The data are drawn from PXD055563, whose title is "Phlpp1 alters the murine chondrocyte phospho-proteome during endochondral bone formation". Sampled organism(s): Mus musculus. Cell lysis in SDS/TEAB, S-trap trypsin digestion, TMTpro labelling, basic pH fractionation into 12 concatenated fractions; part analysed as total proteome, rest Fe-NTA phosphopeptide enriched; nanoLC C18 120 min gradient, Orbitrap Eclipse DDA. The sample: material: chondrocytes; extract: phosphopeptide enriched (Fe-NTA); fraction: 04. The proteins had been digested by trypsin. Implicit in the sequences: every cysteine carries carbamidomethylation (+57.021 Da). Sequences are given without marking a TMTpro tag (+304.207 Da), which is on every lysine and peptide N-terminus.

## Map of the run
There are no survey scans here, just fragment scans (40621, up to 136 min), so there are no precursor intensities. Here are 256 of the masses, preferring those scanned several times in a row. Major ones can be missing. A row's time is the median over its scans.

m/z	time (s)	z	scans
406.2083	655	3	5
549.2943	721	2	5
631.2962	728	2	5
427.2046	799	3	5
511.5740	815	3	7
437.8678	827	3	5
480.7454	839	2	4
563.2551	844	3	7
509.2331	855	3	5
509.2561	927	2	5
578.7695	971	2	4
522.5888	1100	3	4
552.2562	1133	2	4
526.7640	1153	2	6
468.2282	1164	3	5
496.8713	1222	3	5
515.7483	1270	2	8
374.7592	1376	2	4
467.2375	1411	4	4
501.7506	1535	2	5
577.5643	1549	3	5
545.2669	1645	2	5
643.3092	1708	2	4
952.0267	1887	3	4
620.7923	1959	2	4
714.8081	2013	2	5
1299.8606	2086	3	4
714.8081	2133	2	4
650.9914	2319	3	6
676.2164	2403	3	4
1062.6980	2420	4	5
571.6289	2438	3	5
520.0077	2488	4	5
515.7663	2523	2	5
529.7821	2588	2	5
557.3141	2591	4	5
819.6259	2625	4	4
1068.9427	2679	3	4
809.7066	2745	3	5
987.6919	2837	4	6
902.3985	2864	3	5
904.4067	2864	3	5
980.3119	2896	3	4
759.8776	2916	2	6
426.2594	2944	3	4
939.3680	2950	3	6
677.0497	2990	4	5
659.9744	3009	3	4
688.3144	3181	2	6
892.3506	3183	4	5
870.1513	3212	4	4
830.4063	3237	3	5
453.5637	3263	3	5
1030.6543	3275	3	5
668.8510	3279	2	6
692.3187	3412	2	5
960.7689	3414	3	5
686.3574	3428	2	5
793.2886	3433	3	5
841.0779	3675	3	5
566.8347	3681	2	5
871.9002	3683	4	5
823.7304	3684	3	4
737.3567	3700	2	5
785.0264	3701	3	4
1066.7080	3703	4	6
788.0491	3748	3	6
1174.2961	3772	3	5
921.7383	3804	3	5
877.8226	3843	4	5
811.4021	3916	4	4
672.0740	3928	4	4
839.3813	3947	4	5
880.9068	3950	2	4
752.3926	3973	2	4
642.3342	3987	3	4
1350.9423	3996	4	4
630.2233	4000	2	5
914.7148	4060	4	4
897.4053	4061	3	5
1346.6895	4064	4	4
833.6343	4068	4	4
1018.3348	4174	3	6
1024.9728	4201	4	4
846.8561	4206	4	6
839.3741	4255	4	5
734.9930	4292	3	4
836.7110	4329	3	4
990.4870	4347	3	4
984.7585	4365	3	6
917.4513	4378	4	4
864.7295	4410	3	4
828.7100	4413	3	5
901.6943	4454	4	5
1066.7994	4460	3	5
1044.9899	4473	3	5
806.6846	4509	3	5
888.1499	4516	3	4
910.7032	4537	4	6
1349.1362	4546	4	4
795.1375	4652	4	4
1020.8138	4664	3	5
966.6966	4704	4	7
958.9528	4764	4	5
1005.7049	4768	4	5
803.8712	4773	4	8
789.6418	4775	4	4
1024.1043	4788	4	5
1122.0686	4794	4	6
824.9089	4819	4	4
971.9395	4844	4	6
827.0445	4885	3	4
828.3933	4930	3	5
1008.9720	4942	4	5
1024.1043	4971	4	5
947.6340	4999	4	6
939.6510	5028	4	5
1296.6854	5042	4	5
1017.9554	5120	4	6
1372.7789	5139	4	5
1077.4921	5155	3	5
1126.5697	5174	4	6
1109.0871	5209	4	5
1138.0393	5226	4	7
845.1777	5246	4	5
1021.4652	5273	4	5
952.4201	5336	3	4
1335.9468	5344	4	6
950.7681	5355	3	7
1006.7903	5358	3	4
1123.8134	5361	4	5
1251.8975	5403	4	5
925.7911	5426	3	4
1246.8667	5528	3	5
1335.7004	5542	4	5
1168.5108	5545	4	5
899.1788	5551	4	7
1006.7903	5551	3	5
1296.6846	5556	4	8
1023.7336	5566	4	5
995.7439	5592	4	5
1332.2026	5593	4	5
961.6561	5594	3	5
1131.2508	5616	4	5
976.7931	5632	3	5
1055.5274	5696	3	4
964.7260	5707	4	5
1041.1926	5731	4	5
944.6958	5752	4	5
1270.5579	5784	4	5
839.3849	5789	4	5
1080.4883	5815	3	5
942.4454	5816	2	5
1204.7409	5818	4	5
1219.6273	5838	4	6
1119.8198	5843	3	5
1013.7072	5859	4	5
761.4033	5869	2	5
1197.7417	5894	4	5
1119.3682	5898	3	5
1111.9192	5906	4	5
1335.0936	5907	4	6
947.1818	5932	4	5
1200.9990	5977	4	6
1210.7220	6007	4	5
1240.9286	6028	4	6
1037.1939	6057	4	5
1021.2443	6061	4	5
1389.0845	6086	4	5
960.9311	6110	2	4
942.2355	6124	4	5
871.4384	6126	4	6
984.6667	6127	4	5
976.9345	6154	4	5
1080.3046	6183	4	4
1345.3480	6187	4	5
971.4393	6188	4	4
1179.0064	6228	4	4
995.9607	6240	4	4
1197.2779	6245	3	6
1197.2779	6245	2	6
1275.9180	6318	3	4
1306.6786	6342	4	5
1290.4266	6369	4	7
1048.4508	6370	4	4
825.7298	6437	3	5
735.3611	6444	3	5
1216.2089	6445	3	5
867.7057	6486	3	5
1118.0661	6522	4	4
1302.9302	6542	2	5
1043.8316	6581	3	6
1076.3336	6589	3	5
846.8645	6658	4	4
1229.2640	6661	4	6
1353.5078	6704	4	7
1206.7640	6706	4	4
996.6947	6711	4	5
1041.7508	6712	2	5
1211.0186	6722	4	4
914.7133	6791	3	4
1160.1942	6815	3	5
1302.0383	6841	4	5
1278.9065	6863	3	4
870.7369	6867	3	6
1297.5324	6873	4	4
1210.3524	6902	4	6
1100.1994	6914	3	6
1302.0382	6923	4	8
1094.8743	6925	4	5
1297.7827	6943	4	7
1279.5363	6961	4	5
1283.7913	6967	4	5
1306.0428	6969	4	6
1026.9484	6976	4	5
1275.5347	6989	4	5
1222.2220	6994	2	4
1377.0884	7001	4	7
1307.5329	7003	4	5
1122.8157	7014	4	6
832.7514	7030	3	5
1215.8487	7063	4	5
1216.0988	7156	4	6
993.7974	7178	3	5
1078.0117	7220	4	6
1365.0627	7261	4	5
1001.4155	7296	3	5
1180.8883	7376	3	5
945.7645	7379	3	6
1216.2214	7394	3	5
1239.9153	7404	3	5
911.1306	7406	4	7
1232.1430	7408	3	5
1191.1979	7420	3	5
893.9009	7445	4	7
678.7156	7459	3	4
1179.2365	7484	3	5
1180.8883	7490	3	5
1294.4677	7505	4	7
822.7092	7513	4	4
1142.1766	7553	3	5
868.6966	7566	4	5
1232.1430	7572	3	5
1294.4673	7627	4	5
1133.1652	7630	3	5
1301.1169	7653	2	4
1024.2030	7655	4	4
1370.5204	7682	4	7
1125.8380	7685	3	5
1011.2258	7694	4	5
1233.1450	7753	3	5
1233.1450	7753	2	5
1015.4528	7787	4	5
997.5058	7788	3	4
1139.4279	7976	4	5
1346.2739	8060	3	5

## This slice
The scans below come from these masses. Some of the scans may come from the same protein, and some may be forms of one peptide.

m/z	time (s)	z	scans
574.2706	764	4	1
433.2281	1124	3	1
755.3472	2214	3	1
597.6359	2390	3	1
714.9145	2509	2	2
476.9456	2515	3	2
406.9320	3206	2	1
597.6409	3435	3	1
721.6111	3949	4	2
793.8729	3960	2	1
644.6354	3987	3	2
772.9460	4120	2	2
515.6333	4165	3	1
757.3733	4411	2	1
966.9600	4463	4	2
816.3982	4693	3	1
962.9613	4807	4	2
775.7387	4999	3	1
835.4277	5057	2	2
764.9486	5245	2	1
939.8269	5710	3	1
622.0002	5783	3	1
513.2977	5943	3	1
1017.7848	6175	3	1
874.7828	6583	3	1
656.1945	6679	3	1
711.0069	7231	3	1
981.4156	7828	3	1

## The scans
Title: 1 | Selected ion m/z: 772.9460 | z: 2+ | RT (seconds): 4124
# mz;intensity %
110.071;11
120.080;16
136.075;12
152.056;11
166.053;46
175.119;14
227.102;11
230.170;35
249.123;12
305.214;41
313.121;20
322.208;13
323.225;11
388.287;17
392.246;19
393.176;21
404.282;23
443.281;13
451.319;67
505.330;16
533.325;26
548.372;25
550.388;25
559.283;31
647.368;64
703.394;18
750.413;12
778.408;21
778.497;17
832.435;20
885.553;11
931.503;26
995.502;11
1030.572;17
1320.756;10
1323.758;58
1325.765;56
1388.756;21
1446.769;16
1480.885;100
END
Annotation: 451.32 is y1 | 550.39 is y2 | 778.50 is y4 | 392.25 is b1 | 505.33 is b2 | 995.50 is b6 | 703.39 is b4-CH4SO | 832.44 is b5-CH4SO | 931.50 is b6-CH4SO | 1030.57 is b7-CH4SO | 305.21 is intact tag
Suggested sequence: SLM[Oxidation]DEVVK [99%]
From: Phosphoglycerate kinase 1 (Pgk1, P09411)

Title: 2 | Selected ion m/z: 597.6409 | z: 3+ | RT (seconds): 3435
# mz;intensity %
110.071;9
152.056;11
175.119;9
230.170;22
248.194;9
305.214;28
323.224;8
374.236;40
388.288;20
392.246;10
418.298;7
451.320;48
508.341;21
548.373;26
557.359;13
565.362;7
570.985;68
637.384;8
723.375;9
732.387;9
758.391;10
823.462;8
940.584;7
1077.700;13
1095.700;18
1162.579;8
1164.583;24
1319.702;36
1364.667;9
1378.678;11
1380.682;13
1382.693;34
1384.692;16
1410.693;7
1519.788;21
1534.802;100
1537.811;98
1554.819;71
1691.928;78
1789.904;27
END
Annotation: 451.32 is y1 | 508.34 is y2 | 637.38 is y3 | 823.46 is y4 | 1319.70 is y8 | 305.21 is intact tag
Suggested sequence: S[Phospho]PNREWEGK [90%]
From: a variant or close relative of Nuclear receptor corepressor 1 (Ncor1, Q60974)

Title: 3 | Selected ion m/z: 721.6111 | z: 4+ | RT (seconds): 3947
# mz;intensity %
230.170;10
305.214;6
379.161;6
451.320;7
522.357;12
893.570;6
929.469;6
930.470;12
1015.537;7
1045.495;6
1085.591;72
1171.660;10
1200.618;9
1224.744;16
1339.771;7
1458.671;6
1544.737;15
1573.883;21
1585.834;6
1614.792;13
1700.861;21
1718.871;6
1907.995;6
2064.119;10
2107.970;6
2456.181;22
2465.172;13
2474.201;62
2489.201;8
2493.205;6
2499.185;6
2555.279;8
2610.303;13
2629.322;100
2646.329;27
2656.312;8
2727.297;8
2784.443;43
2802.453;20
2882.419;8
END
Annotation: 451.32 is y1 | 522.36 is y2 | 1085.59 is y6 | 1200.62 is y7 | 1614.79 is y11 | 893.57 is b3-H3PO4 | 1171.66 is b5-H3PO4 | 1585.83 is b9-H3PO4 | 1700.86 is b10-H3PO4 | 305.21 is intact tag
Suggested sequence: SKS[Phospho]YDEGLDDYREDAK [45%]; else S[Phospho]KSYDEGLDDYREDAK [45%]
The site of the modification is ambiguous.
From: Rho GTPase-activating protein 21 (Arhgap21, Q6DFV3)

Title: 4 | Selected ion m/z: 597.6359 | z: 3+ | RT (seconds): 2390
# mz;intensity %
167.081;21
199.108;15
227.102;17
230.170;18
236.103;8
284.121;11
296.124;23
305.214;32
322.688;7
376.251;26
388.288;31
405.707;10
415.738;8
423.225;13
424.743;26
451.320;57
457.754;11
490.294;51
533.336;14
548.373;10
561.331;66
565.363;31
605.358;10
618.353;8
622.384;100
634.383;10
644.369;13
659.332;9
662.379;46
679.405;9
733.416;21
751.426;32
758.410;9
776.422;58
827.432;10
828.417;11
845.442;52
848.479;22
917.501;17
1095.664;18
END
Annotation: 451.32 is y1 | 565.36 is y2 | 622.38 is y3 | 751.43 is y4 | 848.48 is y5 | 424.74 is y5 2+ | 376.25 is b1 | 490.29 is b2 | 561.33 is b3 | 662.38 is b4 | 776.42 is b5 | 605.36 is y3-NH3 | 733.42 is y4-H2O | 415.74 is y5-H2O 2+ | 917.50 is y6-H3PO4 | 644.37 is b4-H2O | 758.41 is b5-H2O | 845.44 is b6-H3PO4 | 533.34 is a3 | 634.38 is a4 | 199.11 is int. PE-CO | 227.10 is int. PE | 305.21 is intact tag
Suggested sequence: ANATNS[Phospho]PEGNK [99%]
From: Zinc finger protein 800 (Znf800, Q0VEE6)

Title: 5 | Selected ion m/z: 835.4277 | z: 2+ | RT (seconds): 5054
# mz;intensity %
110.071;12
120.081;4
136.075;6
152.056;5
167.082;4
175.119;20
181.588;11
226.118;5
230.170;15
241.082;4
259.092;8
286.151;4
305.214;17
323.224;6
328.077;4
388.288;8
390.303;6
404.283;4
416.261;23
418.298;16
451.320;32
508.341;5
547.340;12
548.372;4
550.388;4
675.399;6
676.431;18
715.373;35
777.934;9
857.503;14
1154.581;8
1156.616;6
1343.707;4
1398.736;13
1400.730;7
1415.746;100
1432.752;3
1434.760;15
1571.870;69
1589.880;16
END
Annotation: 175.12 is y1 | 416.26 is y3 | 715.37 is y6 | 418.30 is b1 | 547.34 is b2 | 675.40 is b3 | 286.15 is y2-NH3 | 1154.58 is y10-H3PO4 | 857.50 is b5-H3PO4 | 1156.62 is b8-H3PO4 | 390.30 is a1 | 305.21 is intact tag
Suggested sequence: LEQLS[Phospho]PSDLQR [99%]
From: Protein adenylyltransferase SelO, mitochondrial (Selenoo, Q9DBC0)

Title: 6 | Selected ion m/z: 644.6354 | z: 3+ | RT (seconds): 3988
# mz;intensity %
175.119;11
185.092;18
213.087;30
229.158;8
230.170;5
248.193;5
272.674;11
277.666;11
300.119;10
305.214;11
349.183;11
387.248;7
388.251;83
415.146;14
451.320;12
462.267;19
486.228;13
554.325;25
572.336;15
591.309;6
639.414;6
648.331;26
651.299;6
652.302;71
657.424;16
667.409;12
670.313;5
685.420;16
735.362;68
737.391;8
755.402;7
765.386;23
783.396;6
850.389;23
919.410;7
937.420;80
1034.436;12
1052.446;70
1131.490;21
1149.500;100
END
Annotation: 175.12 is y1 | 349.18 is y3 | 462.27 is y4 | 591.31 is y5 | 648.33 is y6 | 735.36 is y7 | 850.39 is y8 | 937.42 is y9 | 1052.45 is y10 | 1149.50 is y11 | 486.23 is b1 | 670.31 is b3 | 783.40 is b4 | 919.41 is y9-H2O | 1034.44 is y10-H2O | 1131.49 is y11-H2O | 572.34 is b3-H3PO4 | 652.30 is b3-H2O | 685.42 is b4-H3PO4 | 765.39 is b4-H2O | 755.40 is a4 | 185.09 is int. PS | 213.09 is int. PD | 300.12 is int. PDS | 415.15 is int. PDSD | 305.21 is intact tag
Suggested sequence: T[Phospho]PSLPDSDSGELSSR [99%]
From: Enhancer of polycomb homolog 1 (Epc1, Q8C9X6)

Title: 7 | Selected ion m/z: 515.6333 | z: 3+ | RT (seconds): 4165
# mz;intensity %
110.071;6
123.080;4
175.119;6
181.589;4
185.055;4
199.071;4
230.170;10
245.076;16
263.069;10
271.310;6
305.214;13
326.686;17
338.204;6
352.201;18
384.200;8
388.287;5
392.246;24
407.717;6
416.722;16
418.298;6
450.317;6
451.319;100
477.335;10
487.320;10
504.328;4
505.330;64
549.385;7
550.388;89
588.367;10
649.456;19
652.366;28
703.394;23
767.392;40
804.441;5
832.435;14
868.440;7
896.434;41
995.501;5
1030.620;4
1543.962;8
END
Same neutral mass as scan 1, at another charge. The peaks in common include that scan's b1, b2, b6, y1 and y2.
Annotation: 451.32 is y1 | 550.39 is y2 | 649.46 is y3 | 392.25 is b1 | 505.33 is b2 | 652.37 is b3 | 767.39 is b4 | 896.43 is b5 | 995.50 is b6 | 487.32 is b2-H2O | 588.37 is b3-CH4SO | 703.39 is b4-CH4SO | 832.44 is b5-CH4SO | 477.34 is a2 | 868.44 is a5 | 245.08 is int. DE | 263.07 is int. M[Oxidation]D | 305.21 is intact tag
Suggested sequence: SLM[Oxidation]DEVVK [99%]
From: Phosphoglycerate kinase 1 (Pgk1, P09411)

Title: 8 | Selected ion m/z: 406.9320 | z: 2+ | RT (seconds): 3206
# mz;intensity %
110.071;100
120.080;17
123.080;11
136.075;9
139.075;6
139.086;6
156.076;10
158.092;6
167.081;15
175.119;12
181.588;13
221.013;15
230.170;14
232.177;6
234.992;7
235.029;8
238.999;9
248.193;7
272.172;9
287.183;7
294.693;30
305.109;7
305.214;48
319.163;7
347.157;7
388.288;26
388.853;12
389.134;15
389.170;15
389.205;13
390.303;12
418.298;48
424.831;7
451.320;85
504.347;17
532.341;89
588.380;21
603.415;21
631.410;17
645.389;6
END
Annotation: no assignments
Suggested sequence: not identified

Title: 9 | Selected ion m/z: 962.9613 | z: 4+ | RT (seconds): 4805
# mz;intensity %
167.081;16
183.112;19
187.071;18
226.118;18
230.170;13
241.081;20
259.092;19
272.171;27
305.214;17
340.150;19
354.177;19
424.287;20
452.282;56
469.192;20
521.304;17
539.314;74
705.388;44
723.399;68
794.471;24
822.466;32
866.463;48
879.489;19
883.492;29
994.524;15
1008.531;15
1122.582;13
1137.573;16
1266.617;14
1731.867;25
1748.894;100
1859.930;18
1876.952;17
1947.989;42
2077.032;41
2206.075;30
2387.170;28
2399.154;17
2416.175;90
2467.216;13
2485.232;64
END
Annotation: 272.17 is y2 | 883.49 is y7 | 1748.89 is y14 | 1876.95 is y15 | 1947.99 is y16 | 2077.03 is y17 | 2206.08 is y18 | 452.28 is b1 | 539.31 is b2 | 723.40 is b4 | 822.47 is b5 | 879.49 is b6 | 1008.53 is b7 | 1137.57 is b8 | 1266.62 is b9 | 866.46 is y7-NH3 | 994.52 is y8-NH3 | 1122.58 is y9-NH3 | 1731.87 is y14-NH3 | 1859.93 is y15-NH3 | 2485.23 is y21-H3PO4 | 521.30 is b2-H2O | 705.39 is b4-H2O | 424.29 is a1 | 794.47 is a5 | 187.07 is int. GE | 226.12 is int. QP | 241.08 is int. EE-H2O | 259.09 is int. EE | 354.18 is int. QPQ | 305.21 is intact tag
Suggested sequence: FSPSVGEEEPS[Phospho]LEEAQPQQQQQQPMNIRPR [99%]
From: Nik-related protein kinase (Nrk, Q9R0G8)

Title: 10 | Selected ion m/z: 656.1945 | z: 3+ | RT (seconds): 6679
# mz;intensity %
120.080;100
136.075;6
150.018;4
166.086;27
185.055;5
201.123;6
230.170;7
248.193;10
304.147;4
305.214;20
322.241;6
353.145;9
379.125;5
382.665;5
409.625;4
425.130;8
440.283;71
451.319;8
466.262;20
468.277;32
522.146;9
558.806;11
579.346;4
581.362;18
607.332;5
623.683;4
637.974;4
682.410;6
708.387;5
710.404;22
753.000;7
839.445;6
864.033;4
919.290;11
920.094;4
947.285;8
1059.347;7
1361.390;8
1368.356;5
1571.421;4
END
Annotation: no assignments
Suggested sequence: no confident match

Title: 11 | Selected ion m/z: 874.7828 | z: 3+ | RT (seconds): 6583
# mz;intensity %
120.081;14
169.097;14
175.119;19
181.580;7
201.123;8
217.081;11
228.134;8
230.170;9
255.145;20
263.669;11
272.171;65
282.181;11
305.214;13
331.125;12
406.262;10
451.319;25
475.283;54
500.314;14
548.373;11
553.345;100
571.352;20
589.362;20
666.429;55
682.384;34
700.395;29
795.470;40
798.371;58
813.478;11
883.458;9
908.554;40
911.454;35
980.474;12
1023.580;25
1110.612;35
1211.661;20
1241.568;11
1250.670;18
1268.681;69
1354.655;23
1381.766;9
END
Annotation: 175.12 is y1 | 272.17 is y2 | 553.35 is y5 | 666.43 is y6 | 795.47 is y7 | 908.55 is y8 | 1023.58 is y9 | 1110.61 is y10 | 1211.66 is y11 | 1268.68 is y12 | 1381.77 is y13 | 406.26 is b1 | 798.37 is b4 | 911.45 is b5 | 1241.57 is b8 | 1354.66 is b9 | 255.15 is y2-NH3 | 1250.67 is y12-H2O | 682.38 is y13-H2O 2+ | 475.28 is b2-H3PO4 | 700.40 is b4-H3PO4 | 813.48 is b5-H3PO4 | 980.47 is b6-H2O | 883.46 is a5 | 169.10 is int. PA | 201.12 is int. LS | 217.08 is int. SE | 228.13 is int. NL | 282.18 is int. LPA | 331.13 is int. SEN | 305.21 is intact tag
Suggested sequence: TS[Phospho]PQLSENLGTSDLELPAIPR [99%]
From: Rho GTPase-activating protein 21 (Arhgap21, Q6DFV3)

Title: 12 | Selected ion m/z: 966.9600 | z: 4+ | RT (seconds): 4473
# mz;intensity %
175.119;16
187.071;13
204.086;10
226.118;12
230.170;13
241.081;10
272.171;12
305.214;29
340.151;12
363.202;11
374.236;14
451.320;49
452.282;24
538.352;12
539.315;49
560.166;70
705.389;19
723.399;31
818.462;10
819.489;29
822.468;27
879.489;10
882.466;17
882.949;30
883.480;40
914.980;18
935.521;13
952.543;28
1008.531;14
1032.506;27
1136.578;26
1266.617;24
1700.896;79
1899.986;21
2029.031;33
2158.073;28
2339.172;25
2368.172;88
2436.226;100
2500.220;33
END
Relative to scan 9, the neutral mass is about 15.99 Da heavier. Shared peaks include scan 9's b1, b2, b4, b5, b6, b7, b9 and y2.
Annotation: 175.12 is y1 | 272.17 is y2 | 882.95 is y14 2+ | 452.28 is b1 | 539.32 is b2 | 723.40 is b4 | 822.47 is b5 | 879.49 is b6 | 1008.53 is b7 | 1266.62 is b9 | 882.47 is y7-NH3 | 1700.90 is y14-CH4SO | 1899.99 is y16-CH4SO | 2029.03 is y17-CH4SO | 2158.07 is y18-CH4SO | 705.39 is b4-H2O | 305.21 is intact tag
Suggested sequence: FSPSVGEEEPS[Phospho]LEEAQPQQQQQQPM[Oxidation]NIRPR [90%]
From: Nik-related protein kinase (Nrk, Q9R0G8)

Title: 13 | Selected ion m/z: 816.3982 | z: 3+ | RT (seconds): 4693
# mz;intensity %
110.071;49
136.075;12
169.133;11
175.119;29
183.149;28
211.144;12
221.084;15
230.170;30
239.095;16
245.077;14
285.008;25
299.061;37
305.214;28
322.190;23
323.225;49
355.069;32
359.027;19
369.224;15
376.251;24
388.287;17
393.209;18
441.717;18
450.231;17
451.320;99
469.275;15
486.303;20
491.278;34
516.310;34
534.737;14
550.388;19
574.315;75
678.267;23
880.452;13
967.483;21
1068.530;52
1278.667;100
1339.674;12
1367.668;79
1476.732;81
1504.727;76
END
Annotation: 175.12 is y1 | 486.30 is y4 | 880.45 is y8 | 967.48 is y9 | 1068.53 is y10 | 1278.67 is y12 | 376.25 is b1 | 491.28 is b2 | 469.28 is y4-NH3 | 574.32 is b3-H3PO4 | 136.08 is imm Y | 305.21 is intact tag
Suggested sequence: ADT[Phospho]PNNATPITSSSGYPTLR [90%]
From: Tyrosine-protein kinase RYK (Ryk, Q01887)

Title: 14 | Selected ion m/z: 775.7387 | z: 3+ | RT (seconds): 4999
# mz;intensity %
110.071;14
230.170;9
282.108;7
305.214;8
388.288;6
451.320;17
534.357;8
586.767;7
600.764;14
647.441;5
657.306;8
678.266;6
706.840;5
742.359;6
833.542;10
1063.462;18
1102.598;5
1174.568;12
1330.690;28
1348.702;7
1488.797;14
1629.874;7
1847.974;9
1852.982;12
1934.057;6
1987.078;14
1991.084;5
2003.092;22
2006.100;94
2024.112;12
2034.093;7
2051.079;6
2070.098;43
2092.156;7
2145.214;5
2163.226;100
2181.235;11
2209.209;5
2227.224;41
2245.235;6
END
Annotation: 451.32 is y1 | 1348.70 is b9 | 534.36 is y2-CH4SO | 647.44 is y3-CH4SO | 1330.69 is b9-H2O | 1629.87 is b12-H3PO4 | 305.21 is intact tag
Suggested sequence: SVSQERLEDS[Phospho]VLM[Oxidation]K [35%]; else S[Phospho]VSQERLEDSVLM[Oxidation]K [10%]; else SVS[Phospho]QERLEDSVLM[Oxidation]K [10%]
The site of the modification is ambiguous.
From: Rho GTPase-activating protein 21 (Arhgap21, Q6DFV3), if the peptide is right

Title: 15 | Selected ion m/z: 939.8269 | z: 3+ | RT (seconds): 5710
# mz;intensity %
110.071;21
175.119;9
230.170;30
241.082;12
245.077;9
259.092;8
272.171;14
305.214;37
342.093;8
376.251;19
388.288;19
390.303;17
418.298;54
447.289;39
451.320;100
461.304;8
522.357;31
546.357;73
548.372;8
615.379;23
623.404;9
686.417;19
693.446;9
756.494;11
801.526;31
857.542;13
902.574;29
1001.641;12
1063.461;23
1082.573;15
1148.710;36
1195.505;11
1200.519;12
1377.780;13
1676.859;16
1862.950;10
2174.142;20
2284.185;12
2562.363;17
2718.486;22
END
Annotation: 175.12 is y1 | 272.17 is y2 | 801.53 is y4 | 902.57 is y5 | 1001.64 is y6 | 1148.71 is y7 | 1377.78 is y9 | 418.30 is b1 | 546.36 is b2 | 756.49 is b4 | 857.54 is b5 | 1676.86 is y12-H3PO4 | 1862.95 is y14-H3PO4 | 2174.14 is y17-H3PO4 | 390.30 is a1 | 305.21 is intact tag
Suggested sequence: LQPLTSVDS[Phospho]DNDFVTPKPR [65%]; else LQPLTS[Phospho]VDSDNDFVTPKPR [30%]
The site of the modification is ambiguous.
From: Condensin complex subunit 1 (Ncapd2, Q8K2Z4)

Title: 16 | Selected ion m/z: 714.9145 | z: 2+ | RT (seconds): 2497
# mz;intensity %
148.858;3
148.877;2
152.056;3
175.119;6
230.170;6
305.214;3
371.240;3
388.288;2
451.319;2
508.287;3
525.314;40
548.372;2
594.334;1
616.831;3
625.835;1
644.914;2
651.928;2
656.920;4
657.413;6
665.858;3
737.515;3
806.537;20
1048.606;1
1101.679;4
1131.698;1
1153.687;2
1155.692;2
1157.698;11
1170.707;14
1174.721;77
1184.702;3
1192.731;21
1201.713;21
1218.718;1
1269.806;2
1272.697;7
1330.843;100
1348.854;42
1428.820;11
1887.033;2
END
Annotation: 175.12 is y1 | 371.24 is y3 | 525.31 is y5 | 737.52 is b1 | 508.29 is y5-NH3 | 594.33 is y6-H3PO4 | 806.54 is b2-H3PO4 | 1428.82 is precursor | 305.21 is intact tag
Suggested sequence: KS[Phospho]PGPVR [99%]
From: Protein TANC1 (Tanc1, Q0VGY8)

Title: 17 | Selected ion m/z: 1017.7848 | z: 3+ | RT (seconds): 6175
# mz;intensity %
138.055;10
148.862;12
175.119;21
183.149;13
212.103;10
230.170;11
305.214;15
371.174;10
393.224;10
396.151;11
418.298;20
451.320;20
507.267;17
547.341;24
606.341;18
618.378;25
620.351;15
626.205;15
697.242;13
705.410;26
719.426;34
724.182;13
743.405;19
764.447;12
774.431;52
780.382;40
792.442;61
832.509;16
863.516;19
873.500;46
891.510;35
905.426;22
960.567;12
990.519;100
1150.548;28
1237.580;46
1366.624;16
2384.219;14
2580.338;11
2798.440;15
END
Annotation: 175.12 is y1 | 393.22 is y3 | 507.27 is y4 | 620.35 is y5 | 780.38 is y6 | 990.52 is y8 | 1150.55 is y9 | 1237.58 is y10 | 1366.62 is y11 | 418.30 is b1 | 547.34 is b2 | 618.38 is b3 | 705.41 is b4 | 792.44 is b5 | 891.51 is b6 | 774.43 is b5-H2O | 873.50 is b6-H2O | 764.45 is a5 | 863.52 is a6 | 212.10 is int. PN | 371.17 is int. CPI | 724.18 is int. PNS[Phospho]DDD | 305.21 is intact tag
Suggested sequence: LEASSVPNS[Phospho]DDDAESCPICLNAFR [99%]
From: PHD and RING finger domain-containing protein 1 (Phrf1, A6H619)

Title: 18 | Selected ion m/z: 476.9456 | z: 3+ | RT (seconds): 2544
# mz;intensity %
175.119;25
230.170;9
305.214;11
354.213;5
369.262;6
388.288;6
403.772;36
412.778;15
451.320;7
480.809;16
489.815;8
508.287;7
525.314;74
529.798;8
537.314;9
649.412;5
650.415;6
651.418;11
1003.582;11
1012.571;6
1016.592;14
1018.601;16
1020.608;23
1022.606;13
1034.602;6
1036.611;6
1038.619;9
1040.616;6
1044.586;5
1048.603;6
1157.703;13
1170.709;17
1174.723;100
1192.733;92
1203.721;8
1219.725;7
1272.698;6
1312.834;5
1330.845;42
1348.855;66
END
Annotation: 175.12 is y1 | 525.31 is y5 | 369.26 is b1 2+ | 529.80 is b4 2+ | 354.21 is y3-NH3 | 508.29 is y5-NH3 | 403.77 is b2-H3PO4 2+ | 480.81 is b4-H3PO4 2+ | 305.21 is intact tag
Suggested sequence: KS[Phospho]PGPVR [98%]
From: Protein TANC1 (Tanc1, Q0VGY8)

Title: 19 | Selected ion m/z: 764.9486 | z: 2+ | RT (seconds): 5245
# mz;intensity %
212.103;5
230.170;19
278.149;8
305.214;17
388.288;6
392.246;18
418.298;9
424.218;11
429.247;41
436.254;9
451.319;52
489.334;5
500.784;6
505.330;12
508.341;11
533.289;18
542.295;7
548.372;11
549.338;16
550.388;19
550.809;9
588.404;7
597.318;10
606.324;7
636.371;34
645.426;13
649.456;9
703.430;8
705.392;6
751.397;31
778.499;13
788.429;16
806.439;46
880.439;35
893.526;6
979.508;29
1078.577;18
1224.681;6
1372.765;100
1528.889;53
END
Against scan 1, the neutral mass is about 15.99 Da lighter. Shared peaks include scan 1's b1, b2, y1, y2 and y4. Shifted by that mass: that scan's b6 to 979.51.
Annotation: 451.32 is y1 | 550.39 is y2 | 649.46 is y3 | 778.50 is y4 | 893.53 is y5 | 392.25 is b1 | 505.33 is b2 | 636.37 is b3 | 751.40 is b4 | 880.44 is b5 | 979.51 is b6 | 1078.58 is b7 | 1528.89 is precursor | 305.21 is intact tag
Suggested sequence: SLMDEVVK [99%]
From: Phosphoglycerate kinase 1 (Pgk1, P09411)

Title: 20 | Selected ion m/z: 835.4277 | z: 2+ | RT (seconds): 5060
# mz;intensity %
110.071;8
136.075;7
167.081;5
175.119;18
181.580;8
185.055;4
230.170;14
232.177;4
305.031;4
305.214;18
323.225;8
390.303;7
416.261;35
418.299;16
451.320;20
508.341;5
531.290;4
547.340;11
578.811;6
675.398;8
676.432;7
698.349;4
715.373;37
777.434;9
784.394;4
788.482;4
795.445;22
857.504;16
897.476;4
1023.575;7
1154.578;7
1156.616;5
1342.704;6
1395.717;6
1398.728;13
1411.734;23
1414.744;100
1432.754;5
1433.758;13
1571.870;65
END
Same precursor as scan 5 and at about the same time. Recurring here: that scan's b1, b2, b3, y1, y3 and y6.
Annotation: 175.12 is y1 | 416.26 is y3 | 531.29 is y4 | 715.37 is y6 | 418.30 is b1 | 547.34 is b2 | 675.40 is b3 | 788.48 is b4 | 698.35 is y6-NH3 | 784.39 is y7-H3PO4 | 897.48 is y8-H3PO4 | 1154.58 is y10-H3PO4 | 857.50 is b5-H3PO4 | 1156.62 is b8-H3PO4 | 390.30 is a1 | 305.21 is intact tag
Suggested sequence: LEQLS[Phospho]PSDLQR [99%]
From: Protein adenylyltransferase SelO, mitochondrial (Selenoo, Q9DBC0)

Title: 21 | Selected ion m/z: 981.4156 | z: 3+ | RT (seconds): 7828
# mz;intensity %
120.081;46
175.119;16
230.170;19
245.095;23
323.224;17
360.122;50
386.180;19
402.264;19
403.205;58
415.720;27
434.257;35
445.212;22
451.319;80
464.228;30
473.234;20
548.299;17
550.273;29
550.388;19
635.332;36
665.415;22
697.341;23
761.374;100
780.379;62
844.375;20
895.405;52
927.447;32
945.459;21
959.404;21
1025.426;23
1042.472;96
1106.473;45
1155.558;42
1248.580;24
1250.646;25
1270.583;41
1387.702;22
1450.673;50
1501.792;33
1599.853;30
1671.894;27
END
Annotation: 175.12 is y1 | 403.21 is y5 | 550.27 is y6 | 697.34 is y7 | 844.38 is y8 | 959.40 is y9 | 1106.47 is y10 | 434.26 is b1 | 548.30 is b3 | 635.33 is b4 | 386.18 is y5-NH3 | 780.38 is y8-CH4SO | 895.41 is y9-CH4SO | 1042.47 is y10-CH4SO | 1155.56 is y11-CH4SO | 1270.58 is y12-CH4SO | 761.37 is b6-H3PO4 | 945.46 is b8-H3PO4 | 1025.43 is b8-H2O | 360.12 is int. PM[Oxidation]D | 120.08 is imm F
Suggested sequence: EGGSGS[Phospho]PSFSSPM[Oxidation]DIFDM[Oxidation]FFGGGGR [95%]
From: DnaJ homolog subfamily A member 4 (Dnaja4, Q9JMC3)

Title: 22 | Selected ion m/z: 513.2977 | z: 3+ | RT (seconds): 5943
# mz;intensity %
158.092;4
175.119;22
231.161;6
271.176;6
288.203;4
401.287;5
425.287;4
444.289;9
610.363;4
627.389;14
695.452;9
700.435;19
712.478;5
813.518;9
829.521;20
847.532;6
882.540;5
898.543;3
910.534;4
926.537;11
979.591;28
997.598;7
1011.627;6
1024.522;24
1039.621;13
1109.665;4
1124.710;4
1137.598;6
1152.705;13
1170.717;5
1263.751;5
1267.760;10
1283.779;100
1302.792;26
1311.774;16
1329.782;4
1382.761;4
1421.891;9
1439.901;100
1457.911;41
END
Annotation: 175.12 is y1 | 288.20 is y2 | 401.29 is y3 | 700.44 is y6 | 813.52 is y7 | 231.16 is b1 2+ | 1024.52 is b6 | 1137.60 is b7 | 158.09 is y1-NH3 | 271.18 is y2-NH3 | 882.54 is y8-H3PO4 | 979.59 is y9-H3PO4 | 627.39 is b3-H3PO4 | 926.54 is b6-H3PO4 | 1039.62 is b7-H3PO4 | 1152.71 is b8-H3PO4
Suggested sequence: RPS[Phospho]LGELLLR [99%]
From: FHF complex subunit HOOK-interacting protein 1B (Fhip1b, Q3U2I3)

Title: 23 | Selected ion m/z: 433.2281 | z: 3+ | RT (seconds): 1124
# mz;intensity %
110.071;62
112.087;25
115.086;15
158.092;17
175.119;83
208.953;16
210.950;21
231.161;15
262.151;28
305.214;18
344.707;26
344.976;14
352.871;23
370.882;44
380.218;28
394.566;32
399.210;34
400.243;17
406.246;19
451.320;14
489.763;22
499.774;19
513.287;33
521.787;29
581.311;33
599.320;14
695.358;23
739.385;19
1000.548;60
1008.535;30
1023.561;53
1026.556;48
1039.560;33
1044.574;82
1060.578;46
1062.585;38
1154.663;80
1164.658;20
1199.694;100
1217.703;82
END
Annotation: 175.12 is y1 | 262.15 is y2 | 399.21 is y3 | 231.16 is b1 2+ | 158.09 is y1-NH3 | 581.31 is y5-H3PO4 | 739.39 is y7-H3PO4 | 344.71 is b4-H3PO4 2+ | 513.29 is b7-H3PO4 2+ | 110.07 is imm H | 112.09 is imm R-NH3 | 305.21 is intact tag
Suggested sequence: RGTS[Phospho]LHSR [75%]; else RGT[Phospho]SLHSR [20%]
The site of the modification is ambiguous.
From: Transmembrane and coiled-coil domains protein 1 (Tmcc1, Q69ZZ6)

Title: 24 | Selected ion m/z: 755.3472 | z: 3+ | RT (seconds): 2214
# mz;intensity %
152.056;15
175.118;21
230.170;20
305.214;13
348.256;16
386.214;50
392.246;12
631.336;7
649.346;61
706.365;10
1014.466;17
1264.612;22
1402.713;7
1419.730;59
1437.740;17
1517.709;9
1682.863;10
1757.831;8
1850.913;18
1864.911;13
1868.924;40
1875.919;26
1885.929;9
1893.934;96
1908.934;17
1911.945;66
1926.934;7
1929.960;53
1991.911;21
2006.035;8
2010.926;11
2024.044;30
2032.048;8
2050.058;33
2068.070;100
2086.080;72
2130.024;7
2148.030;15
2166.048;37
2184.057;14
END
Annotation: 175.12 is y1 | 386.21 is y3 | 1517.71 is y10 | 392.25 is b1 | 1419.73 is y10-H3PO4 | 649.35 is b4-H3PO4 | 1991.91 is b13-H3PO4 | 305.21 is intact tag
Suggested sequence: SSTS[Phospho]PCSTSKS[Phospho]PNR [45%]; else SS[Phospho]TSPCSTSKS[Phospho]PNR [15%]; else SSTS[Phospho]PCS[Phospho]TSKSPNR [5%]; else SSTS[Phospho]PCSTS[Phospho]KSPNR [5%]
The site of the modification is ambiguous.
From: Nuclear receptor corepressor 1 (Ncor1, Q60974), if the peptide is right

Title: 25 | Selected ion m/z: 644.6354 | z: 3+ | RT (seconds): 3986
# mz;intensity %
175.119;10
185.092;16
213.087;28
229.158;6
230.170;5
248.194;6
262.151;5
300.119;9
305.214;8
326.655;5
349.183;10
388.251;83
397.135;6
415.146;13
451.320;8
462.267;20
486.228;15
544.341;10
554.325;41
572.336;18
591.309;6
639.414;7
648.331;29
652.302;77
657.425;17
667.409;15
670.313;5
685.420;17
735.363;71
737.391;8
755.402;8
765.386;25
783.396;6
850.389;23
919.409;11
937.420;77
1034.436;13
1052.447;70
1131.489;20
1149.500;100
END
The same precursor as scan 6 and at about the same time. Recurring here: that scan's y4, y5, y6, y7, y8, y9, y10 and y11.
Annotation: 175.12 is y1 | 262.15 is y2 | 349.18 is y3 | 462.27 is y4 | 591.31 is y5 | 648.33 is y6 | 735.36 is y7 | 850.39 is y8 | 937.42 is y9 | 1052.45 is y10 | 1149.50 is y11 | 486.23 is b1 | 670.31 is b3 | 783.40 is b4 | 919.41 is y9-H2O | 1034.44 is y10-H2O | 1131.49 is y11-H2O | 572.34 is b3-H3PO4 | 652.30 is b3-H2O | 685.42 is b4-H3PO4 | 765.39 is b4-H2O | 755.40 is a4 | 185.09 is int. PS | 213.09 is int. PD | 300.12 is int. PDS | 415.15 is int. PDSD | 305.21 is intact tag
Suggested sequence: T[Phospho]PSLPDSDSGELSSR [99%]
From: Enhancer of polycomb homolog 1 (Epc1, Q8C9X6)

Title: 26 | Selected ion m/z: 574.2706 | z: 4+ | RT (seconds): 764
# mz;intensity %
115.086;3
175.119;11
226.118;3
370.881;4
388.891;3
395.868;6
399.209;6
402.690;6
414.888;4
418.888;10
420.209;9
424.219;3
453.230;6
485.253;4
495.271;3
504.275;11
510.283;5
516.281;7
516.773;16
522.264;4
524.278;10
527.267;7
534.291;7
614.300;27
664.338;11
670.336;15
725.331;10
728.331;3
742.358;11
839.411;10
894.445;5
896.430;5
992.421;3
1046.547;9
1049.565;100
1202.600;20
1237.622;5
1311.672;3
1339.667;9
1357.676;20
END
Annotation: 175.12 is y1 | 399.21 is y3 | 527.27 is y4 | 614.30 is y5 | 742.36 is y6 | 839.41 is y7 | 420.21 is y7 2+ | 896.43 is y8 | 524.28 is b6 2+ | 728.33 is b10 2+ | 725.33 is y6-NH3 | 1357.68 is b10-H3PO4
Suggested sequence: RGREEDSS[Phospho]PGPQSQSHR [60%]; else RGREEDS[Phospho]SPGPQSQSHR [35%]
The site of the modification is ambiguous.
From: U2 small nuclear ribonucleoprotein auxiliary factor 35 kDa subunit-related protein 2-like (Zrsr2-ps1, Q64707)

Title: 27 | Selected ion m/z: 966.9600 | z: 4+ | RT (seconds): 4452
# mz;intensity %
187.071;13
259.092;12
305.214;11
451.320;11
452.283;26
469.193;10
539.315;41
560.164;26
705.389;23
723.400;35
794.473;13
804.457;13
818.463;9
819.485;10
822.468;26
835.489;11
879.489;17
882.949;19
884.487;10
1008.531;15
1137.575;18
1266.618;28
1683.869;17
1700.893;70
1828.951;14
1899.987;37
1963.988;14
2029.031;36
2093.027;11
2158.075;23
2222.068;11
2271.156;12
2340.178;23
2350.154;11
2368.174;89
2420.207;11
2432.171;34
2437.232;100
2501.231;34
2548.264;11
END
Same precursor as scan 12 and at about the same time. Recurring here: scan 12's b1, b2, b4, b5, b6, b7, b9 and y14 2+.
Annotation: 882.95 is y14 2+ | 1963.99 is y16 | 2093.03 is y17 | 2222.07 is y18 | 452.28 is b1 | 539.32 is b2 | 723.40 is b4 | 822.47 is b5 | 879.49 is b6 | 1008.53 is b7 | 1137.58 is b8 | 1266.62 is b9 | 835.49 is y7-CH4SO | 1700.89 is y14-CH4SO | 1828.95 is y15-CH4SO | 1899.99 is y16-CH4SO | 2029.03 is y17-CH4SO | 2158.08 is y18-CH4SO | 2271.16 is y19-CH4SO | 2501.23 is y21-H3PO4 | 705.39 is b4-H2O | 804.46 is b5-H2O | 794.47 is a5 | 305.21 is intact tag
Suggested sequence: FSPSVGEEEPS[Phospho]LEEAQPQQQQQQPM[Oxidation]NIRPR [90%]
From: Nik-related protein kinase (Nrk, Q9R0G8)

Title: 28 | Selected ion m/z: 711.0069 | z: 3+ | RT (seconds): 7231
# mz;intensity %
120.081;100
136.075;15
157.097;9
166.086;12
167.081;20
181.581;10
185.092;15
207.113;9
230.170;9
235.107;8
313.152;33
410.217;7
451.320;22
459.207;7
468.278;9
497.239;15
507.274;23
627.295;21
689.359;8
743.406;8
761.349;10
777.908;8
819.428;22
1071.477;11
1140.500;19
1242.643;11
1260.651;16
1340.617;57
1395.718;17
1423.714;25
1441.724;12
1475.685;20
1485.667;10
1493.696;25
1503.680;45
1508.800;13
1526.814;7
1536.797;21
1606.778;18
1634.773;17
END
Annotation: 166.09 is y1 | 313.15 is y2 | 497.24 is y4 | 507.27 is b2 | 459.21 is b5 2+ | 1071.48 is b7 | 761.35 is b11 2+ | 1634.77 is b12 | 819.43 is b5-H3PO4 | 410.22 is b5-H3PO4 2+ | 1140.50 is b8-H2O | 627.30 is b9-H2O 2+ | 1260.65 is b10-H3PO4 | 1340.62 is b10-H2O | 1423.71 is b11-H3PO4 | 1503.68 is b11-H2O | 1536.80 is b12-H3PO4 | 1606.78 is a12 | 157.10 is int. PS-CO | 167.08 is int. PS-H2O | 185.09 is int. PS | 207.11 is int. SF-CO | 235.11 is int. SF | 120.08 is imm F | 136.08 is imm Y
Suggested sequence: SDSRS[Phospho]PGSISYLPSFF [80%]; else SDS[Phospho]RSPGSISYLPSFF [15%]
The site of the modification is ambiguous.
From: Nuclear receptor corepressor 1 (Ncor1, Q60974)

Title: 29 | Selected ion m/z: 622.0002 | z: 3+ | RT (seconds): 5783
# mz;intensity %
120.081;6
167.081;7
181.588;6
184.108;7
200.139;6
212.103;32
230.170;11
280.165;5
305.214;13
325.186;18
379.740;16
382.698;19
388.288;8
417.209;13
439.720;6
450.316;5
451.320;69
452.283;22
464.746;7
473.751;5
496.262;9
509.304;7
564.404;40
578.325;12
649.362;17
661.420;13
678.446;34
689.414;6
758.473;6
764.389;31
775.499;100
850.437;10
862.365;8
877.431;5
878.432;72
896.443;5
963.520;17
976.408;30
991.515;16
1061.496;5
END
Annotation: 451.32 is y1 | 564.40 is y2 | 678.45 is y3 | 775.50 is y4 | 452.28 is b1 | 509.30 is b2 | 862.37 is b5 | 976.41 is b6 | 661.42 is y3-NH3 | 758.47 is y4-NH3 | 379.74 is y4-NH3 2+ | 578.33 is b3-H3PO4 | 649.36 is b4-H3PO4 | 764.39 is b5-H3PO4 | 878.43 is b6-H3PO4 | 991.52 is b7-H3PO4 | 184.11 is int. PN-CO | 212.10 is int. PN | 325.19 is int. NIP | 120.08 is imm F | 305.21 is intact tag
Suggested sequence: FGS[Phospho]ADNIPNLK [99%]
From: Transmembrane and coiled-coil domains protein 1 (Tmcc1, Q69ZZ6)

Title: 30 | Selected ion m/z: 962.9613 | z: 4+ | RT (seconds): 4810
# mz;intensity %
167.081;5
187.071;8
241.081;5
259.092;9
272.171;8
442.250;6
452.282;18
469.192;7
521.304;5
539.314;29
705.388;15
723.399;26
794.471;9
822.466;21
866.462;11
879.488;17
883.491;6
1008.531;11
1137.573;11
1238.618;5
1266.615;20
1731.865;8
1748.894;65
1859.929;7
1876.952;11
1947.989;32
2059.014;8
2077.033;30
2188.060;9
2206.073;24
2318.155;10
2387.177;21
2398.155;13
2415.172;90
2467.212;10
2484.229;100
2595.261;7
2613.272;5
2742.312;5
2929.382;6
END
Same precursor as scan 9 and at about the same time. Shared peaks include that scan's b9, y2, y7, y14, y15, y16, y17 and y18.
Annotation: 272.17 is y2 | 883.49 is y7 | 442.25 is y7 2+ | 1748.89 is y14 | 1876.95 is y15 | 1947.99 is y16 | 2077.03 is y17 | 2206.07 is y18 | 452.28 is b1 | 539.31 is b2 | 723.40 is b4 | 822.47 is b5 | 879.49 is b6 | 1008.53 is b7 | 1137.57 is b8 | 1266.62 is b9 | 866.46 is y7-NH3 | 1731.87 is y14-NH3 | 1859.93 is y15-NH3 | 2059.01 is y17-H2O | 2188.06 is y18-H2O | 2929.38 is y25-H3PO4 | 521.30 is b2-H2O | 705.39 is b4-H2O | 794.47 is a5 | 1238.62 is a9 | 187.07 is int. GE | 241.08 is int. EE-H2O | 259.09 is int. EE
Suggested sequence: FSPSVGEEEPS[Phospho]LEEAQPQQQQQQPMNIRPR [99%]
From: Nik-related protein kinase (Nrk, Q9R0G8)

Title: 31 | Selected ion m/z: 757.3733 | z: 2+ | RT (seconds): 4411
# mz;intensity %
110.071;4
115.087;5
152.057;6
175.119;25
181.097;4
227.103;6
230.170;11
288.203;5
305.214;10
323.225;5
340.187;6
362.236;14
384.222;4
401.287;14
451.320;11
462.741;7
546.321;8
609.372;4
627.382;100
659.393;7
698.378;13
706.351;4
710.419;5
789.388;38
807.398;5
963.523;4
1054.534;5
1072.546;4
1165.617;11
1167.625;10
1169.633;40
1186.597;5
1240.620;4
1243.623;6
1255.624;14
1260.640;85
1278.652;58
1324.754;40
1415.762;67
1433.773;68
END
Annotation: 175.12 is y1 | 288.20 is y2 | 401.29 is y3 | 627.38 is y5 | 362.24 is b1 | 546.32 is b3 | 706.35 is b4 | 609.37 is y5-H2O | 710.42 is y6-H3PO4 | 1054.53 is y9-H3PO4 | 789.39 is b5-H3PO4 | 340.19 is int. PEL | 305.21 is intact tag
Suggested sequence: GPSCT[Phospho]PELLR [99%]
From: Nik-related protein kinase (Nrk, Q9R0G8)

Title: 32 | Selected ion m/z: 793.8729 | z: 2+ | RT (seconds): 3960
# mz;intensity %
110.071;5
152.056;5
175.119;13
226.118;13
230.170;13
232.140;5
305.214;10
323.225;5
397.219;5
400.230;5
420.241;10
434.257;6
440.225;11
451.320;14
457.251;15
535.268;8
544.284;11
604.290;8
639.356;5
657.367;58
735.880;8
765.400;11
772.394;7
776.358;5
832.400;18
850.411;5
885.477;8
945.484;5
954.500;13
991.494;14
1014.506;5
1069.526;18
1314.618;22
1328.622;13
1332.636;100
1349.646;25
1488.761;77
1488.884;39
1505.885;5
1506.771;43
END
Annotation: 175.12 is y1 | 232.14 is y2 | 457.25 is y4 | 544.28 is y5 | 657.37 is y6 | 772.39 is y7 | 885.48 is y8 | 420.24 is b1 | 535.27 is b2 | 440.23 is y4-NH3 | 639.36 is y6-H2O | 954.50 is y9-H3PO4 | 1069.53 is y10-H3PO4 | 604.29 is b3-H3PO4 | 832.40 is b5-H3PO4 | 945.48 is b6-H3PO4 | 305.21 is intact tag
Suggested sequence: DDS[Phospho]LDLSPQGR [99%]
From: E3 ubiquitin-protein ligase TRIP12 (Trip12, G5E870)

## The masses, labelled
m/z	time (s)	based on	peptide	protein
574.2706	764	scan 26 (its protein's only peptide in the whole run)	RGREEDSS[Phospho]PGPQSQSHR (site uncertain)	Zrsr2-ps1 (rests on one peptide)
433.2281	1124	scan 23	RGTS[Phospho]LHSR (site uncertain)	Tmcc1
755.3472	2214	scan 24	SSTS[Phospho]PCSTSKS[Phospho]PNR (only a guess)	Ncor1, if the peptide is right
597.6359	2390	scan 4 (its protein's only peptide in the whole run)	ANATNS[Phospho]PEGNK	Znf800 (rests on one peptide)
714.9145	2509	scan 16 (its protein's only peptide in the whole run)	KS[Phospho]PGPVR	Tanc1 (rests on one peptide)
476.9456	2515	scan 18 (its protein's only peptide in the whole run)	KS[Phospho]PGPVR	Tanc1 (rests on one peptide)
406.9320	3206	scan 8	unknown	-
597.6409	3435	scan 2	S[Phospho]PNREWEGK	a variant or close relative of Ncor1
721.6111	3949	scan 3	SKS[Phospho]YDEGLDDYREDAK (site uncertain)	Arhgap21
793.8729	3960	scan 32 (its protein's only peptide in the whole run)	DDS[Phospho]LDLSPQGR	Trip12 (rests on one peptide)
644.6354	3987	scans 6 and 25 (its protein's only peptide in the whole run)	T[Phospho]PSLPDSDSGELSSR	Epc1 (rests on one peptide)
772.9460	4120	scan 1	SLM[Oxidation]DEVVK	Pgk1
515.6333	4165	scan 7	SLM[Oxidation]DEVVK	Pgk1
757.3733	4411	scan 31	GPSCT[Phospho]PELLR	Nrk
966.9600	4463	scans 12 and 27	FSPSVGEEEPS[Phospho]LEEAQPQQQQQQPM[Oxidation]NIRPR	Nrk
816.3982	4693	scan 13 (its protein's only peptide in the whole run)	ADT[Phospho]PNNATPITSSSGYPTLR	Ryk (rests on one peptide)
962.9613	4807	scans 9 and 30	FSPSVGEEEPS[Phospho]LEEAQPQQQQQQPMNIRPR	Nrk
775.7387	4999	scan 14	SVSQERLEDS[Phospho]VLM[Oxidation]K (only a guess)	Arhgap21, if the peptide is right
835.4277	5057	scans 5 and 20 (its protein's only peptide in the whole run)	LEQLS[Phospho]PSDLQR	Selenoo (rests on one peptide)
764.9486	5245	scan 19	SLMDEVVK	Pgk1
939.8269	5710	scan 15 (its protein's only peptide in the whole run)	LQPLTSVDS[Phospho]DNDFVTPKPR (site uncertain)	Ncapd2 (rests on one peptide)
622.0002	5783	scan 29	FGS[Phospho]ADNIPNLK	Tmcc1
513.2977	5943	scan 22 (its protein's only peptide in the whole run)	RPS[Phospho]LGELLLR	Fhip1b (rests on one peptide)
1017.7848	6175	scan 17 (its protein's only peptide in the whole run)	LEASSVPNS[Phospho]DDDAESCPICLNAFR	Phrf1 (rests on one peptide)
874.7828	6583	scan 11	TS[Phospho]PQLSENLGTSDLELPAIPR	Arhgap21
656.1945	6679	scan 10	unknown	-
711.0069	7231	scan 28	SDSRS[Phospho]PGSISYLPSFF (site uncertain)	Ncor1
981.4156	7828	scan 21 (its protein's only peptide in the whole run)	EGGSGS[Phospho]PSFSSPM[Oxidation]DIFDM[Oxidation]FFGGGGR	Dnaja4 (rests on one peptide)

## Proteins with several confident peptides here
- Scans 2 and 28: 2 peptides of Nuclear receptor corepressor 1 (Ncor1, Q60974) or of its close relatives. Scan 24 may belong here too.
- Scans 3 and 11: 2 peptides of Rho GTPase-activating protein 21 (Arhgap21, Q6DFV3). These scans cover residues 686-706 and 873-888 of its 1945 residues. Scan 14 may belong here too.
- Scans 9, 12, 27, 30 and 31: 2 peptides of Nik-related protein kinase (Nrk, Q9R0G8). These scans cover residues 363-372 and 791-820 of its 1455 residues.
- Scans 23 and 29: 2 peptides of Transmembrane and coiled-coil domains protein 1 (Tmcc1, Q69ZZ6). These scans cover residues 117-124 and 376-386 of its 649 residues.